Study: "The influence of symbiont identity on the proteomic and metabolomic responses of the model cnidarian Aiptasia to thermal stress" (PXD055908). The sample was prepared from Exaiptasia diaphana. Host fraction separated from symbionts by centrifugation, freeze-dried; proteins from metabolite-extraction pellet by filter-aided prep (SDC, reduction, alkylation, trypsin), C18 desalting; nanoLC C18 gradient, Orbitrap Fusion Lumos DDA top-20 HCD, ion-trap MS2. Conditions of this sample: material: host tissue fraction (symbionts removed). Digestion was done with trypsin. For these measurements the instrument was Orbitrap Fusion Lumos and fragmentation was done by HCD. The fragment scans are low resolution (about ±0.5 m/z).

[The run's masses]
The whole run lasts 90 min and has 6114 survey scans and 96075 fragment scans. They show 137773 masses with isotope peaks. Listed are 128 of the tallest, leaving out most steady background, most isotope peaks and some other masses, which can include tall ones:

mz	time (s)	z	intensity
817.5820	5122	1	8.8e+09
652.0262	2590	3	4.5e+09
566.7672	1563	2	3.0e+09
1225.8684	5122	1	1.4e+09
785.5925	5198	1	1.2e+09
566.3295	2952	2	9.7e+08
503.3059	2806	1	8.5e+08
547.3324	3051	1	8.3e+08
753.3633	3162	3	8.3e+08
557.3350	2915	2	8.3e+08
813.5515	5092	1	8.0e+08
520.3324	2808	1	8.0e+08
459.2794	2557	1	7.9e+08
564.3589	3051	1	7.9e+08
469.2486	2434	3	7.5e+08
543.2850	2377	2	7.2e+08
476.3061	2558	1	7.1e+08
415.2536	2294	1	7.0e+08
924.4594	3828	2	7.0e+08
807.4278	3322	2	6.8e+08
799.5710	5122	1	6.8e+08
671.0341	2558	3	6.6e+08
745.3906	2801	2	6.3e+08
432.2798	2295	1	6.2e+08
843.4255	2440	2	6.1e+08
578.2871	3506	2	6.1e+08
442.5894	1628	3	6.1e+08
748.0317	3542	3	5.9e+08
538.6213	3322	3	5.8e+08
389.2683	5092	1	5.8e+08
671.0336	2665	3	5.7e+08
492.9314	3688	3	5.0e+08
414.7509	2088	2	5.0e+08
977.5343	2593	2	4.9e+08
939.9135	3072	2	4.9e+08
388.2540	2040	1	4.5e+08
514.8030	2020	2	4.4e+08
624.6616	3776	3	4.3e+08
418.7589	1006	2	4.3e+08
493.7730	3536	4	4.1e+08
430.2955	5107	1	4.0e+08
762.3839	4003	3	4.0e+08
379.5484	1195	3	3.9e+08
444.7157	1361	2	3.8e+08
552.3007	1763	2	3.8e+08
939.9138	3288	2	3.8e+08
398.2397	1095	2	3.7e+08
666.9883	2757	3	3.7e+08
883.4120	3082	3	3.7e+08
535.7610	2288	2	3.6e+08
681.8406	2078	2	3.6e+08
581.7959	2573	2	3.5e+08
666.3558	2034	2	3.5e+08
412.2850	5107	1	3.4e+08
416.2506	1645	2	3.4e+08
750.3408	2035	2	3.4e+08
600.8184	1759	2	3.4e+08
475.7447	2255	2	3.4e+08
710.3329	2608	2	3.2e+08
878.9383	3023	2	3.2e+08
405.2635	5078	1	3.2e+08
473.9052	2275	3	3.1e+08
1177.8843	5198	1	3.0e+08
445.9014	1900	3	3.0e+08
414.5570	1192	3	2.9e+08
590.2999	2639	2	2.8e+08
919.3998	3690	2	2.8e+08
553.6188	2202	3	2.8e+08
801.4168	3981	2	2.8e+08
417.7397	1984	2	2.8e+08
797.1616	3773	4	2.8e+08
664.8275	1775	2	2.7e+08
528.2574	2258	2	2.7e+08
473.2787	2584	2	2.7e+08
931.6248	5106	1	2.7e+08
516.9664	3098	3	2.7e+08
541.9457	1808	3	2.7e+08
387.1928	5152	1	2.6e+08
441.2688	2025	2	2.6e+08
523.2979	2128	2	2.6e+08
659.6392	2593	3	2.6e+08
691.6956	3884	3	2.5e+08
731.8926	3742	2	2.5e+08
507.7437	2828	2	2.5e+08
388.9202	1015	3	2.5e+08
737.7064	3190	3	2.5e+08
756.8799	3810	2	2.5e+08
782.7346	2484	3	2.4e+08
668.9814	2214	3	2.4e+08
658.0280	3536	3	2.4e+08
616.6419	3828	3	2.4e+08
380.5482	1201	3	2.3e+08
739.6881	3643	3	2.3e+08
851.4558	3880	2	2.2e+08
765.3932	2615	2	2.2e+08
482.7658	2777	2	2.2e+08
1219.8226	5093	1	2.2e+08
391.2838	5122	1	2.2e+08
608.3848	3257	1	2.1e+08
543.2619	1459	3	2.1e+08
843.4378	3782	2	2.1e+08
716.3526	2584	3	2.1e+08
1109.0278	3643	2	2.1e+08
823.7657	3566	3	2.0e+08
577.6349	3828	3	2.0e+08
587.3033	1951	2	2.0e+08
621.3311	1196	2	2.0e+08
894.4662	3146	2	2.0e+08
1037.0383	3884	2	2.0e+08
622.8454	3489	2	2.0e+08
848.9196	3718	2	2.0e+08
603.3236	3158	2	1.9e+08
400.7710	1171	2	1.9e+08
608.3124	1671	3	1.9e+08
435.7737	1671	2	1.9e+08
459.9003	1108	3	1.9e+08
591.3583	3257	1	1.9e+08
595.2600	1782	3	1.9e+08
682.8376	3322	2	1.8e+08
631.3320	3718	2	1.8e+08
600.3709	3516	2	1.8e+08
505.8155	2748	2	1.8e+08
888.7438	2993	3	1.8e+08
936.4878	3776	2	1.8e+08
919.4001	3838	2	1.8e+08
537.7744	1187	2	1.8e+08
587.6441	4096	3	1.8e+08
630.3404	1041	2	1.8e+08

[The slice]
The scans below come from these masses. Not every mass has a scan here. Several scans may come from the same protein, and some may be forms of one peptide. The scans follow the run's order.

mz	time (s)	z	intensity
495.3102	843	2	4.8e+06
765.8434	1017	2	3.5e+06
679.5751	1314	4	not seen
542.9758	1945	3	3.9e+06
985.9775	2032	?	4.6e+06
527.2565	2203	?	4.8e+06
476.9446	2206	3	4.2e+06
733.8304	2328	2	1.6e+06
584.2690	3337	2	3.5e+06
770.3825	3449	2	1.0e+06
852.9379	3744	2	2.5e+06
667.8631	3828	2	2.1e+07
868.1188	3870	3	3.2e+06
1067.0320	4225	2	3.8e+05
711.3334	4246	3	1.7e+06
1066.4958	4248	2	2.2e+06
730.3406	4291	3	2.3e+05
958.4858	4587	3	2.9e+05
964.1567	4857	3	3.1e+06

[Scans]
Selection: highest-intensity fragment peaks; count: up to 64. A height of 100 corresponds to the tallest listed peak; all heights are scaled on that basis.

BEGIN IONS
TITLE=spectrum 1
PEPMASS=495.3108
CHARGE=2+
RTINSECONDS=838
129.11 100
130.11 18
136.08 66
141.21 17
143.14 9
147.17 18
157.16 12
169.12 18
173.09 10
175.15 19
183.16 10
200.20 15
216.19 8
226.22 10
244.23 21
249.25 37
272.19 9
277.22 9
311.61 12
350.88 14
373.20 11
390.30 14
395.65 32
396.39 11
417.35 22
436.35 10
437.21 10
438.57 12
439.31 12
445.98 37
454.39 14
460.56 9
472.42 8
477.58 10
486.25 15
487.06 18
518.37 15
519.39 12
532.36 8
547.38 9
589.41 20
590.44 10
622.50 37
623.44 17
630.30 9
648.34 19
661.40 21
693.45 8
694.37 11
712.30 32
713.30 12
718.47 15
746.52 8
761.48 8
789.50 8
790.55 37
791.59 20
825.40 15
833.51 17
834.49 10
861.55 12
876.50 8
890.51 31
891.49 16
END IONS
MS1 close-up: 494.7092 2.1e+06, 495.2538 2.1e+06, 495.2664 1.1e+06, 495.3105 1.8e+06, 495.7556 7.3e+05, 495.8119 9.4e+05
Proposed peptides: {"KAPAPAPLPK": "very strong, 99%"}
What each peak is: y1-H2O at 129.11, y1 at 147.17, b2-NH3 at 183.16, b2 at 200.20, y2-H2O at 226.22, y2 at 244.23, y8++ at 395.65, y4-H2O at 436.35, y4 at 454.39, prec-H2O++ at 486.25, b6-H2O at 518.37, y6 at 622.50, y6 M+1 at 623.44, y7 at 693.45, b8 at 746.52, y8 at 790.55, y8 M+1 at 791.59, y9 at 861.55

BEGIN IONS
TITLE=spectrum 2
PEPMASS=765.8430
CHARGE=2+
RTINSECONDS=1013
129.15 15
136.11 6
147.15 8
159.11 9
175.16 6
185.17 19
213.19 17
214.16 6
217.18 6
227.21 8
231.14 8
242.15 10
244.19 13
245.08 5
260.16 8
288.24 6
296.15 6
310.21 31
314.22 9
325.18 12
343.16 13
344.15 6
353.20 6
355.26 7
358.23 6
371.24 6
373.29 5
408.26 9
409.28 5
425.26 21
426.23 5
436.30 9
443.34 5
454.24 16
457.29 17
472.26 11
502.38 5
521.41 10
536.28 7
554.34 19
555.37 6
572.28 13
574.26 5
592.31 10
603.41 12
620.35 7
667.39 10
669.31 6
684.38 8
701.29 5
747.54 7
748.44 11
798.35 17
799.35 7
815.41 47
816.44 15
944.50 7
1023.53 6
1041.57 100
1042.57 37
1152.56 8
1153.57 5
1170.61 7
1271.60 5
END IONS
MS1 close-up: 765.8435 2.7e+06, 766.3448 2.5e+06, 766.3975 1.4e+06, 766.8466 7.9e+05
Proposed peptides: {"TGTTEPEPDTEEPK": "very strong, 99%"}
What each peak is: y1-H2O at 129.15, y1 at 147.15, b2 at 159.11, y2-NH3 at 227.21, b3-H2O at 242.15, y2 at 244.19, b3 at 260.16, b4-H2O at 343.16, y3-H2O at 355.26, y3 at 373.29, y7++ at 408.26, b5-H2O at 472.26, y4 at 502.38, y9++ at 521.41, y5 at 603.41, y6-NH3 at 701.29, y7-NH3 at 798.35, y7-NH3 M+1 at 799.35, y7 at 815.41, y7 M+1 at 816.44, y8 at 944.50, y9-H2O at 1023.53, y9 at 1041.57, y9 M+1 at 1042.57, y10-H2O at 1152.56, y10 at 1170.61, y11 at 1271.60

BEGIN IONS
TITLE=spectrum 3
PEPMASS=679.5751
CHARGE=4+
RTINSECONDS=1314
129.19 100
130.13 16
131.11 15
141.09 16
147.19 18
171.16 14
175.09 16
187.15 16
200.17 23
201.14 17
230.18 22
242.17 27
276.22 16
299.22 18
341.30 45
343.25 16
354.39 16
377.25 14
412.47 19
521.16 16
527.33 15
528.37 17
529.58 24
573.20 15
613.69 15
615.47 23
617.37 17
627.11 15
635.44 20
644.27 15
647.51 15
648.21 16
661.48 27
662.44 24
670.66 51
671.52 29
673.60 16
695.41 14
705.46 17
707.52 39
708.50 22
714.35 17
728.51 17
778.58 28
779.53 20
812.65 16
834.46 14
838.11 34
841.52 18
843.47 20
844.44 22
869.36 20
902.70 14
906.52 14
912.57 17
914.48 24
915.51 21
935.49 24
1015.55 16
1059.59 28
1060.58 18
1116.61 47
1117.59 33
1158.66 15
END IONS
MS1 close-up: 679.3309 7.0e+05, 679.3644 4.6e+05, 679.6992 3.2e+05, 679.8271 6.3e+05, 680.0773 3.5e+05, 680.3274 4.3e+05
Proposed peptides: {"ADAKPETQAETQEEKPVEVEETKE": "strong, 90%"}
What each peak is: b2 at 187.15, a3 at 230.18, b5++ at 242.17, y2 at 276.22, y3 at 377.25, y5-H2O at 617.37, y5 at 635.44, b7-H2O at 695.41, y14++ at 838.11, b8 at 841.52, y15++ at 902.70, b9 at 912.57, y9 at 1059.59, y9 M+1 at 1060.58, y19++ at 1116.61

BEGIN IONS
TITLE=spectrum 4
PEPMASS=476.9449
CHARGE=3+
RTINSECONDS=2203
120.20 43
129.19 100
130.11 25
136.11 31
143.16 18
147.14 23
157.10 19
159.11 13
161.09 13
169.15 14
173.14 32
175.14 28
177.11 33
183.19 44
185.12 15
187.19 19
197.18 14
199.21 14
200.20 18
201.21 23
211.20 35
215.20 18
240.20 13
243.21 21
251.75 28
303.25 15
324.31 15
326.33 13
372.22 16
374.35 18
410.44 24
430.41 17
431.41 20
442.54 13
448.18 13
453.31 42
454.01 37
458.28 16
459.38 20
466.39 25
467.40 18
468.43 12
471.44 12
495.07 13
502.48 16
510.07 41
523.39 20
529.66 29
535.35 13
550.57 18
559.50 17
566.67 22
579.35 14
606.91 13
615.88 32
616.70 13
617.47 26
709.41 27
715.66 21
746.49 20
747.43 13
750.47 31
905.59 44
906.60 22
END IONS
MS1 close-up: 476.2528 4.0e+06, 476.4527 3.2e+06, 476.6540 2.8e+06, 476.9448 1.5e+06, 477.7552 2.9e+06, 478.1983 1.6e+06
Proposed peptides: {"AEPILPVGSVYKR": "very strong, 99%"}
What each peak is: Y immonium at 136.11, a2 at 173.14, y1 at 175.14, b2 at 201.21, y2 at 303.25, y8++ at 453.31, y3 at 466.39, y9++ at 510.07, y10++ at 566.67, y6 at 709.41, y8 at 905.59, y8 M+1 at 906.60

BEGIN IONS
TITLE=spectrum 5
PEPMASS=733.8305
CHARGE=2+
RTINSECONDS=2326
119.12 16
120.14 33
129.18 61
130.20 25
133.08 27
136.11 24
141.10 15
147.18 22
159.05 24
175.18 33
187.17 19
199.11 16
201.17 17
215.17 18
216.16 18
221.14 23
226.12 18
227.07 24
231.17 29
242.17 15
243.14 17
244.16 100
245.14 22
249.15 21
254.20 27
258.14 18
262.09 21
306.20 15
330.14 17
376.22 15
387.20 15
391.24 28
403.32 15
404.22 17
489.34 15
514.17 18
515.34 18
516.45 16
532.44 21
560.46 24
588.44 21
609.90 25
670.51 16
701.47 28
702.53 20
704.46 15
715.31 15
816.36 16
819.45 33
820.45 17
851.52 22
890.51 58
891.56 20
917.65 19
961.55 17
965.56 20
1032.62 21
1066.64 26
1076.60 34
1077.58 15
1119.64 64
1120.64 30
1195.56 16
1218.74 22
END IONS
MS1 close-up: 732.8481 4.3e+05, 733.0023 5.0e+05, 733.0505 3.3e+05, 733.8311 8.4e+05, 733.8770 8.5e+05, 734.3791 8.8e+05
Proposed peptides: {"DQFWASAEQQEK": "very strong, 99%"}
What each peak is: F immonium at 120.14, y1-H2O at 129.18, y1 at 147.18, W immonium at 159.05, b2-H2O at 226.12, b2-NH3 at 227.07, b2 at 244.16, b3 at 391.24, y3 at 404.22, y4-NH3 at 515.34, y4 at 532.44, y7 at 819.45, y7 M+1 at 820.45, y8 at 890.51, y8 M+1 at 891.56, y9 at 1076.60, y9 M+1 at 1077.58

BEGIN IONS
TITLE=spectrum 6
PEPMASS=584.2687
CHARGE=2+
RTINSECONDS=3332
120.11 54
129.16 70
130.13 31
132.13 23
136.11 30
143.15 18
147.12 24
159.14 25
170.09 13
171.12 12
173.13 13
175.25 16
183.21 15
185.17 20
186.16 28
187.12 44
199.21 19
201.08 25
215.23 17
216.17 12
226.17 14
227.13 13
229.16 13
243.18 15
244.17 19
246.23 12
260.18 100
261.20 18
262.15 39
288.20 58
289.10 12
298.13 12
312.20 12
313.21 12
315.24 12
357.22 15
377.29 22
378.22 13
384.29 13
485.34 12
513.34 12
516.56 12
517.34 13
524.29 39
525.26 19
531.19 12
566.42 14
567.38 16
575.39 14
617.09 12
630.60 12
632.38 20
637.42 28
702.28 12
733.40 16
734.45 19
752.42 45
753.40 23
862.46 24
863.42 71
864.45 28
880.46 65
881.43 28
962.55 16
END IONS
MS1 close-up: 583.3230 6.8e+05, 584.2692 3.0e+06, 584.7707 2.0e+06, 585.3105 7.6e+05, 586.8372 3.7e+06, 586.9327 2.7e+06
Proposed peptides: {"TWQDIFDDK": "very strong, 99%"}
What each peak is: F immonium at 120.11, y1-H2O at 129.16, y1 at 147.12, W immonium at 159.14, y2-H2O at 244.17, a2 at 260.18, y2 at 262.15, b2 at 288.20, y3 at 377.29, b4-H2O at 513.34, y4 at 524.29, b4 at 531.19, prec-H2O++ at 575.39, y5 at 637.42, y6 at 752.42, y6 M+1 at 753.40, y7-H2O at 862.46, y7-NH3 at 863.42, y7-NH3 M+1 at 864.45, y7 at 880.46, y7 M+1 at 881.43

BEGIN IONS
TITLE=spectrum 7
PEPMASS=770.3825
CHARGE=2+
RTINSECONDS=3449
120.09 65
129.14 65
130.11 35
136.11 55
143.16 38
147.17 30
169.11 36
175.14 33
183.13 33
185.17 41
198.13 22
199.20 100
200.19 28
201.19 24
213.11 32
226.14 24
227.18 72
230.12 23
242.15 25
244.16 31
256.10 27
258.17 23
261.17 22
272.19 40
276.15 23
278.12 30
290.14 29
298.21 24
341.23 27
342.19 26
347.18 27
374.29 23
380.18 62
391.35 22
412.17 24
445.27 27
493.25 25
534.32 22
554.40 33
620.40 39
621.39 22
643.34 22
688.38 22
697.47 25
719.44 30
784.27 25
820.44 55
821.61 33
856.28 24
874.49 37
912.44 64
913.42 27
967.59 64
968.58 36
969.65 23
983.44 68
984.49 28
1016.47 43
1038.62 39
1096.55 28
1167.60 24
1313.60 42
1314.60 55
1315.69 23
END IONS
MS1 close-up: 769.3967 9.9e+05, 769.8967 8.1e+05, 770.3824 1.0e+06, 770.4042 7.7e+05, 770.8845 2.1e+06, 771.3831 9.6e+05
Proposed peptides: {"IIDC(+57.02)AFTVSFNPR": "very strong, 99%"}
What each peak is: F immonium at 120.09, y1 at 175.14, a2 at 199.20, b2 at 227.18, y2 at 272.19, y5 at 620.40, y6 at 719.44, y7 at 820.44, y7 M+1 at 821.61, y8 at 967.59, y8 M+1 at 968.58, y9 at 1038.62, y11 at 1313.60

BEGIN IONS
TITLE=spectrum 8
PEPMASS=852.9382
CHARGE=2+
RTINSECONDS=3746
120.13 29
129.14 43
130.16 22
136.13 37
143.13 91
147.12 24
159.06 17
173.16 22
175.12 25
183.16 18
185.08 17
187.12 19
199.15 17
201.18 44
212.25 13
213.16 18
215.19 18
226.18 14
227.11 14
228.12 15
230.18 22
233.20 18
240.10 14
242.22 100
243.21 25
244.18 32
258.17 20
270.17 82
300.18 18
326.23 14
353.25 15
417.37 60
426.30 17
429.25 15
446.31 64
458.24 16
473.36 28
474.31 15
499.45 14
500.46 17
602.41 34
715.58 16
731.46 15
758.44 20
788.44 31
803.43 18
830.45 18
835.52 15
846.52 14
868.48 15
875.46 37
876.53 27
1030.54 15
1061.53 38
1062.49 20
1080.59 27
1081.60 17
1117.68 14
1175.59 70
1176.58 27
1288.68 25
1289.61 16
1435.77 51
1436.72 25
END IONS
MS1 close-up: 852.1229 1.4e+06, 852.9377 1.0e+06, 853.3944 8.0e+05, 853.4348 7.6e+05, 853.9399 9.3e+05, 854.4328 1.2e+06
Proposed peptides: {"(+57.02)-IVFINWSGEGVPSSR": "moderate, 65%", "something else": "very weak, 35%"}
What each peak is: F immonium at 120.13, a1 at 143.13, W immonium at 159.06, y1 at 175.12, a2 at 242.22, y2-H2O at 244.18, b2 at 270.17, b3 at 417.37, y4-NH3 or y9-H2O++ at 429.25, y4 at 446.31, y6 at 602.41, y7 at 731.46, y8 at 788.44, b6 at 830.45, y9 at 875.46, y9 M+1 at 876.53, y10 at 1061.53, y10 M+1 at 1062.49, y11 at 1175.59, y11 M+1 at 1176.58, y12 at 1288.68, y12 M+1 at 1289.61, y13 at 1435.77, y13 M+1 at 1436.72

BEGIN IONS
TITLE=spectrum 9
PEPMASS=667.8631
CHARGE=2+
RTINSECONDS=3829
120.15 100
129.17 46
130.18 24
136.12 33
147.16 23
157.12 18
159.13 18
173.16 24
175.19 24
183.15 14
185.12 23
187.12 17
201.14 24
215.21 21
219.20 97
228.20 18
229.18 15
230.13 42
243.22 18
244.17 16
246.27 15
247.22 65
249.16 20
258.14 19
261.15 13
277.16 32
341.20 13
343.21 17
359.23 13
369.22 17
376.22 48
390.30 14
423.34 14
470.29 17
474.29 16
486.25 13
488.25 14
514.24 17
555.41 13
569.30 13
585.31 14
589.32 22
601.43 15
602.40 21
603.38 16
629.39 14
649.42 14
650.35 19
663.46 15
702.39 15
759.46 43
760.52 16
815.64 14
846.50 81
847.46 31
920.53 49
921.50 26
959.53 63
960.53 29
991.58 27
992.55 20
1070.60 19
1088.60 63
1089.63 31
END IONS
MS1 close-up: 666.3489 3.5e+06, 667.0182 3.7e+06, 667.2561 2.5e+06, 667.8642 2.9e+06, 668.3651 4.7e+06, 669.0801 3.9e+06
Proposed peptides: {"VFELSGIDDLVK": "very strong, 99%"}
What each peak is: F immonium at 120.15, y1-H2O at 129.17, y1 at 147.16, a2 at 219.20, y2-H2O at 228.20, y2 at 246.27, b2 at 247.22, y3-H2O at 341.20, y3 at 359.23, b3 at 376.22, y4 at 474.29, y5 at 589.32, y6 at 702.39, y7 at 759.46, y7 M+1 at 760.52, y8 at 846.50, y8 M+1 at 847.46, y9 at 959.53, y9 M+1 at 960.53, y10-H2O at 1070.60, y10 at 1088.60

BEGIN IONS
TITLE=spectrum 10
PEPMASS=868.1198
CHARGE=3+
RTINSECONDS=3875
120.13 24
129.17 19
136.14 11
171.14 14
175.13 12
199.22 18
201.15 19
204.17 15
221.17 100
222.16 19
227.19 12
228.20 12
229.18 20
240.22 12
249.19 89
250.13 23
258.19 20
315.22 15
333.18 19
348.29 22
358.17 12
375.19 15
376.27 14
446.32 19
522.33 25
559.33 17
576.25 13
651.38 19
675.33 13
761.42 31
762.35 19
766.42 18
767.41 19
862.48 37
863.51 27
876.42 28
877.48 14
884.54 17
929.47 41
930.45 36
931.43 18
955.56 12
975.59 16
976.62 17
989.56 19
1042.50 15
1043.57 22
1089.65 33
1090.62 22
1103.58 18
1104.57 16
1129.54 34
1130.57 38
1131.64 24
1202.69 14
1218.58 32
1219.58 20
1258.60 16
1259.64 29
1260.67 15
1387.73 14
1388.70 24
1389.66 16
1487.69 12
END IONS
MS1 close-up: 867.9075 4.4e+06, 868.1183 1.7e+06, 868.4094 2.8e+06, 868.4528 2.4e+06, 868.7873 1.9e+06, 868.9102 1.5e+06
Proposed peptides: {"LIDKDLSVAGGDDTLNLTSDLIEGK": "very strong, 99%"}
What each peak is: y1-H2O at 129.17, a2 at 199.22, y2 at 204.17, b2 at 227.19, y3-H2O at 315.22, y3 at 333.18, y4 at 446.32, y5 at 559.33, y7 at 761.42, y7 M+1 at 762.35, y14++ or b7-H2O at 767.41, y8 at 862.48, b8 at 884.54, b9 at 955.56, y9 at 975.59, y10 at 1089.65, y10 M+1 at 1090.62, y11 at 1202.69

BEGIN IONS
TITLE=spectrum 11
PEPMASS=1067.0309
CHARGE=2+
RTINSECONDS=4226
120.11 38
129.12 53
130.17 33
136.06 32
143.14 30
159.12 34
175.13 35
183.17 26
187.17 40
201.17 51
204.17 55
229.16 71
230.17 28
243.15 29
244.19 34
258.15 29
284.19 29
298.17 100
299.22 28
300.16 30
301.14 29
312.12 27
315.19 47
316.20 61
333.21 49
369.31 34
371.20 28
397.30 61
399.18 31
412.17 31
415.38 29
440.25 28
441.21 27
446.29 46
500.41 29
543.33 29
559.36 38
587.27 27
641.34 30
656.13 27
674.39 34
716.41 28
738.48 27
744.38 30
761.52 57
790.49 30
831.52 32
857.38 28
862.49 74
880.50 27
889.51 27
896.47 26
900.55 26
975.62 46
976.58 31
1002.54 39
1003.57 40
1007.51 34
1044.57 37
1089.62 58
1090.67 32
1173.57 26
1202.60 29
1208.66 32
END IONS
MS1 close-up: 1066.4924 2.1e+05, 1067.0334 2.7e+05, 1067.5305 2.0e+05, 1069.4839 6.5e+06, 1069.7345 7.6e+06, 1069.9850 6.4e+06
Against scan 10, the neutral mass is about 469.29 Da lighter. Shared peaks include scan 10's y3, y4, y5, y7, y8, y9, y10 and y11. Shifted by that mass: that scan's b8 to 415.38 (b4 here).
Proposed peptides: {"DLSVAGGDDTLNLTSDLIEGK": "very strong, 99%"}
What each peak is: y1-H2O at 129.12, a2 at 201.17, y2 at 204.17, b2 at 229.16, b3-H2O at 298.17, b3 at 316.20, y3 at 333.21, b4-H2O at 397.30, b4 at 415.38, y4 at 446.29, b6 at 543.33, y5 at 559.36, y6 at 674.39, y7-NH3 at 744.38, y7 at 761.52, y8 at 862.49, y18-H2O++ at 900.55, y9 at 975.62, y9 M+1 at 976.58, b11 at 1044.57, y10 at 1089.62, y10 M+1 at 1090.67, y11 at 1202.60

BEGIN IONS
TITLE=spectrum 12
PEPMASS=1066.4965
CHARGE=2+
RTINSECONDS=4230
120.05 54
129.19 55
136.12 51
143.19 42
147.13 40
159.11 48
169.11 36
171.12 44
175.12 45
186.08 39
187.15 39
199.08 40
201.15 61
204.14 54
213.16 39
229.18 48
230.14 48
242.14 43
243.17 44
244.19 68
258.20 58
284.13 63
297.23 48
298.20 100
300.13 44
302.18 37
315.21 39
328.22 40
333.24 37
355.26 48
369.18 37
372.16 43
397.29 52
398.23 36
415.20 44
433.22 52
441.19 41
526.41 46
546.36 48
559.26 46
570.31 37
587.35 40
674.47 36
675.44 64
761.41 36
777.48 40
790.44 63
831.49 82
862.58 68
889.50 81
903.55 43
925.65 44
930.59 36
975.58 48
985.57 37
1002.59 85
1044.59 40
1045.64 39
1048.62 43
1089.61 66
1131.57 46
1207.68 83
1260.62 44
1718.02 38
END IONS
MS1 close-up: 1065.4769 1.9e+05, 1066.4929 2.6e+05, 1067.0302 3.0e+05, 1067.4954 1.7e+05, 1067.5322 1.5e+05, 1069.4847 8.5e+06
Proposed peptides: {"VAETGEDGLEELVDELNDGK": "very strong, 99%"}
What each peak is: y1-H2O at 129.19, a2 at 143.19, y1 at 147.13, b2 at 171.12, y2 at 204.14, b3 at 300.13, y4 at 433.22, y5 at 546.36, b6 at 587.35, y6 at 675.44, y7 at 790.44, y8 at 889.50, y9 at 1002.59, y10 at 1131.57, y11 at 1260.62

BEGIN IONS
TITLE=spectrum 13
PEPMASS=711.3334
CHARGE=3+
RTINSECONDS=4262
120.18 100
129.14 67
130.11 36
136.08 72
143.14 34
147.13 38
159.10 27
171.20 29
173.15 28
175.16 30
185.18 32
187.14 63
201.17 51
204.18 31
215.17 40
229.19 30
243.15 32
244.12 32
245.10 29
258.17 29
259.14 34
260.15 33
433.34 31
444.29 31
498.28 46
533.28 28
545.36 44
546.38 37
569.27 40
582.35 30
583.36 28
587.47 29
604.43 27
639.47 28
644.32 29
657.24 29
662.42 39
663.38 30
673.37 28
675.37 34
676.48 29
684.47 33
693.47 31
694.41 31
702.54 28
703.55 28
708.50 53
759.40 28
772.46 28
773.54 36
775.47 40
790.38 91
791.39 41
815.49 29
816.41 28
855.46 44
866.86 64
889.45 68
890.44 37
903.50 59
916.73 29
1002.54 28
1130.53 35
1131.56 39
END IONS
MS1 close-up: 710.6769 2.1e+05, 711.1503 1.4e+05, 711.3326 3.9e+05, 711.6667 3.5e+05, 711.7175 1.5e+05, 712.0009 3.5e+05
Same neutral mass as scan 12, in a different charge state. The peaks in common include that scan's y1, y2, y4, y6, y7, y8, y9 and y10.
Proposed peptides: {"VAETGEDGLEELVDELNDGK": "very strong, 99%"}
What each peak is: y1-H2O at 129.14, a2 at 143.14, y1 at 147.13, b2 at 171.20, y2 at 204.18, y4 at 433.34, b6-H2O at 569.27, y6-H2O at 657.24, y6 at 675.37, b8 at 759.40, y14++ at 773.54, y7 at 790.38, y7 M+1 at 791.39, y16++ at 866.86, y8 at 889.45, y8 M+1 at 890.44, y17++ at 916.73, y9 at 1002.54, b11 at 1130.53, y10 at 1131.56

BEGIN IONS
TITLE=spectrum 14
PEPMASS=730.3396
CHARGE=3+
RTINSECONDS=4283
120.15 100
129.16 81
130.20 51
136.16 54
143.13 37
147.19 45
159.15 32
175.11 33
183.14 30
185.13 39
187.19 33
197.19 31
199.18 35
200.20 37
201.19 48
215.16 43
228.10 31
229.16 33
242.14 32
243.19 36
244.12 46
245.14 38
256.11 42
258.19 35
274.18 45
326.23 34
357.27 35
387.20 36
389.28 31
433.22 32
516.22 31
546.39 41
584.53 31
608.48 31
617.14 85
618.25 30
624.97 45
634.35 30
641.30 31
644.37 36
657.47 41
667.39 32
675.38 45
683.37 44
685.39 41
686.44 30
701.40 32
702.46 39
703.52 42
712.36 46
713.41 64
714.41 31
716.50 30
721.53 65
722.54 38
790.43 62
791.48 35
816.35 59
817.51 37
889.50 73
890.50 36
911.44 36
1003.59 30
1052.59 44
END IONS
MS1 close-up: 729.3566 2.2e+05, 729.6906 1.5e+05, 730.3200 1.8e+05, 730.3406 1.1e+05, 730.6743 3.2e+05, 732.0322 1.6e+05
Relative to scan 12, the neutral mass is about 57.02 Da heavier. The peaks in common include that scan's y1, y4, y5, y6, y7 and y8. Moved by the same mass: that scan's b2 to 228.10, b3 to 357.27, b6 to 644.37.
Proposed peptides: {"(+57.02)-VAETGEDGLEELVDELNDGK": "moderate, 75%", "something else": "very weak, 25%"}
What each peak is: a1 or y1-H2O at 129.16, y1 at 147.19, a2 at 200.20, b2 at 228.10, b3 at 357.27, y4 at 433.22, y5 at 546.39, b6 at 644.37, y6 at 675.38, y7 at 790.43, y7 M+1 at 791.48, b8 at 816.35, b8 M+1 at 817.51, y8 at 889.50, y8 M+1 at 890.50

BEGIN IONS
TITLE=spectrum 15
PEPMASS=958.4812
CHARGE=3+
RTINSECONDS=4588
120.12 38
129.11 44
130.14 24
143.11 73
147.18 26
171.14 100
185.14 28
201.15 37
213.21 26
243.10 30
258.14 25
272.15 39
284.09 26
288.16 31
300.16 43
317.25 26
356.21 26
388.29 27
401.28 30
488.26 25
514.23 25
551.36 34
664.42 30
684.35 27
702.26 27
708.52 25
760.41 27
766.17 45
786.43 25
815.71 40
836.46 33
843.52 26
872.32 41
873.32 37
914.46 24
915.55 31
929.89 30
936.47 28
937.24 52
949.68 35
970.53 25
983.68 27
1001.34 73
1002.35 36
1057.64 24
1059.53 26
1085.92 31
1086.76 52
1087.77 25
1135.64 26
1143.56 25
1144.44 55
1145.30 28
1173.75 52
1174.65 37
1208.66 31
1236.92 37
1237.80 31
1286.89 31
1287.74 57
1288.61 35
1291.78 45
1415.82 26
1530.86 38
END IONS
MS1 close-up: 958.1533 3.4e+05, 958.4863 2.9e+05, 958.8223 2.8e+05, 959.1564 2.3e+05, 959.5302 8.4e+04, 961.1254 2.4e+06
Relative to scan 12, this peptide measures about 741.44 Da heavier. Recurring here: scan 12's b2, b3 and y1. Moved by the same mass: scan 12's y4 to 1174.65 (y11 here), y5 to 1287.74 (y12 here).
Proposed peptides: {"VAETGEDGLEELVDELN(-17.03)DGKILYAGIK": "moderate, 65%", "something else": "very weak, 35%"}
What each peak is: y1-H2O at 129.11, a2 at 143.11, y1 at 147.18, b2 at 171.14, a3 at 272.15, b3 at 300.16, y3 at 317.25, y4 at 388.29, b4 at 401.28, y5 at 551.36, y6 at 664.42, b7-H2O at 684.35, b7 at 702.26, y7-NH3 at 760.41, y14++ at 766.17, y15++ at 815.71, b9 or y16++ at 872.32, y17++ at 937.24, y18++ or b10 at 1001.34, y10-H2O at 1059.53, y20++ at 1086.76, y21++ at 1144.44, y11 at 1174.65, y22++ at 1208.66, y23++ at 1236.92, y12 at 1287.74, y12 M+1 at 1288.61

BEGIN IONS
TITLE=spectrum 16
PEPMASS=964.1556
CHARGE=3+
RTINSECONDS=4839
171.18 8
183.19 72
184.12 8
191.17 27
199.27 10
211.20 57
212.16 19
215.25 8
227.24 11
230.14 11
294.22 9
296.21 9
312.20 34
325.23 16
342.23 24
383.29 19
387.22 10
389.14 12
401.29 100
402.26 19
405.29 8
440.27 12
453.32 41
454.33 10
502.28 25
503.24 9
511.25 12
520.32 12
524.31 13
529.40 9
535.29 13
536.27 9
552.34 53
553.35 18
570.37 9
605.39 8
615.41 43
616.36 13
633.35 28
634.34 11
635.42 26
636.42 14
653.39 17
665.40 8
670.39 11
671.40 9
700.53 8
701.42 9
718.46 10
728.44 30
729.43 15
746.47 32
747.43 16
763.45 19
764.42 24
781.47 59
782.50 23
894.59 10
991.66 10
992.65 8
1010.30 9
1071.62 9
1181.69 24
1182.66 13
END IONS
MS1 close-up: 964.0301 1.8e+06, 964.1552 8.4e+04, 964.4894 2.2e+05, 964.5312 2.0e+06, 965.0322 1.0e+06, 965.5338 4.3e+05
Proposed peptides: {"VAETGEDGLEELVDELNDGKILYAGIK": "very weak, 25%", "something else": "moderate, 75%"}
What each peak is: b2 at 171.18, b4-H2O at 383.29, b4 at 401.29, b4 M+1 at 402.26, b5-H2O at 440.27, y8++ at 453.32, y18++ at 1010.30

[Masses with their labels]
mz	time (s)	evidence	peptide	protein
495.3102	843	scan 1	KAPAPAPLPK	Coactosin-like protein (A0A913WXF2)
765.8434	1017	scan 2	TGTTEPEPDTEEPK	Uncharacterized protein (A0A913WSS2)
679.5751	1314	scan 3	ADAKPETQAETQEEKPVEVEETKE	Uncharacterized protein (A0A913WSS2)
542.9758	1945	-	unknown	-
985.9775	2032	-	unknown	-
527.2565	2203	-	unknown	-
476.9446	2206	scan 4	AEPILPVGSVYKR	Coactosin-like protein (A0A913WXF2)
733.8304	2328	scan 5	DQFWASAEQQEK	Coactosin-like protein (A0A913WXF2)
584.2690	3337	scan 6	TWQDIFDDK	Coactosin-like protein (A0A913WXF2)
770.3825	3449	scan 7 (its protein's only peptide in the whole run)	IIDC(+57.02)AFTVSFNPR	Methionine aminopeptidase 2 (A0A913XNF0) (rests on one peptide)
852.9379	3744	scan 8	(+57.02)-IVFINWSGEGVPSSR (uncertain)	Coactosin-like protein (A0A913WXF2), if the peptide is right
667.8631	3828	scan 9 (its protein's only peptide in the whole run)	VFELSGIDDLVK	VWFA domain-containing protein (A0A913YMP6) (rests on one peptide)
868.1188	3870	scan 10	LIDKDLSVAGGDDTLNLTSDLIEGK	MPN domain-containing protein (A0A913XV58)
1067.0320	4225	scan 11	DLSVAGGDDTLNLTSDLIEGK	MPN domain-containing protein (A0A913XV58)
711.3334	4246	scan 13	VAETGEDGLEELVDELNDGK	Coactosin-like protein (A0A913WXF2)
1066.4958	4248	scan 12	VAETGEDGLEELVDELNDGK	Coactosin-like protein (A0A913WXF2)
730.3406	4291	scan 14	(+57.02)-VAETGEDGLEELVDELNDGK (uncertain)	Coactosin-like protein (A0A913WXF2), if the peptide is right
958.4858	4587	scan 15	VAETGEDGLEELVDELN(-17.03)DGKILYAGIK (uncertain)	Coactosin-like protein (A0A913WXF2), if the peptide is right
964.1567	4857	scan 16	VAETGEDGLEELVDELNDGKILYAGIK (only a guess)	Coactosin-like protein (A0A913WXF2), if the peptide is right

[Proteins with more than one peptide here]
- Scans 1, 4, 5, 6, 12 and 13: 5 peptides of Coactosin-like protein (A0A913WXF2). These scans cover residues 15-23, 42-61, 150-162, 175-186 and 298-307 of its 576 residues. Scans 8, 14, 15 and 16 may belong here too.
- Scans 2 and 3: 2 peptides of Uncharacterized protein (A0A913WSS2). These scans cover residues 10-33 and 87-100 of its 134 residues.
- Scans 10 and 11: 2 peptides of MPN domain-containing protein (A0A913XV58). These scans cover residues 141-165 of its 197 residues.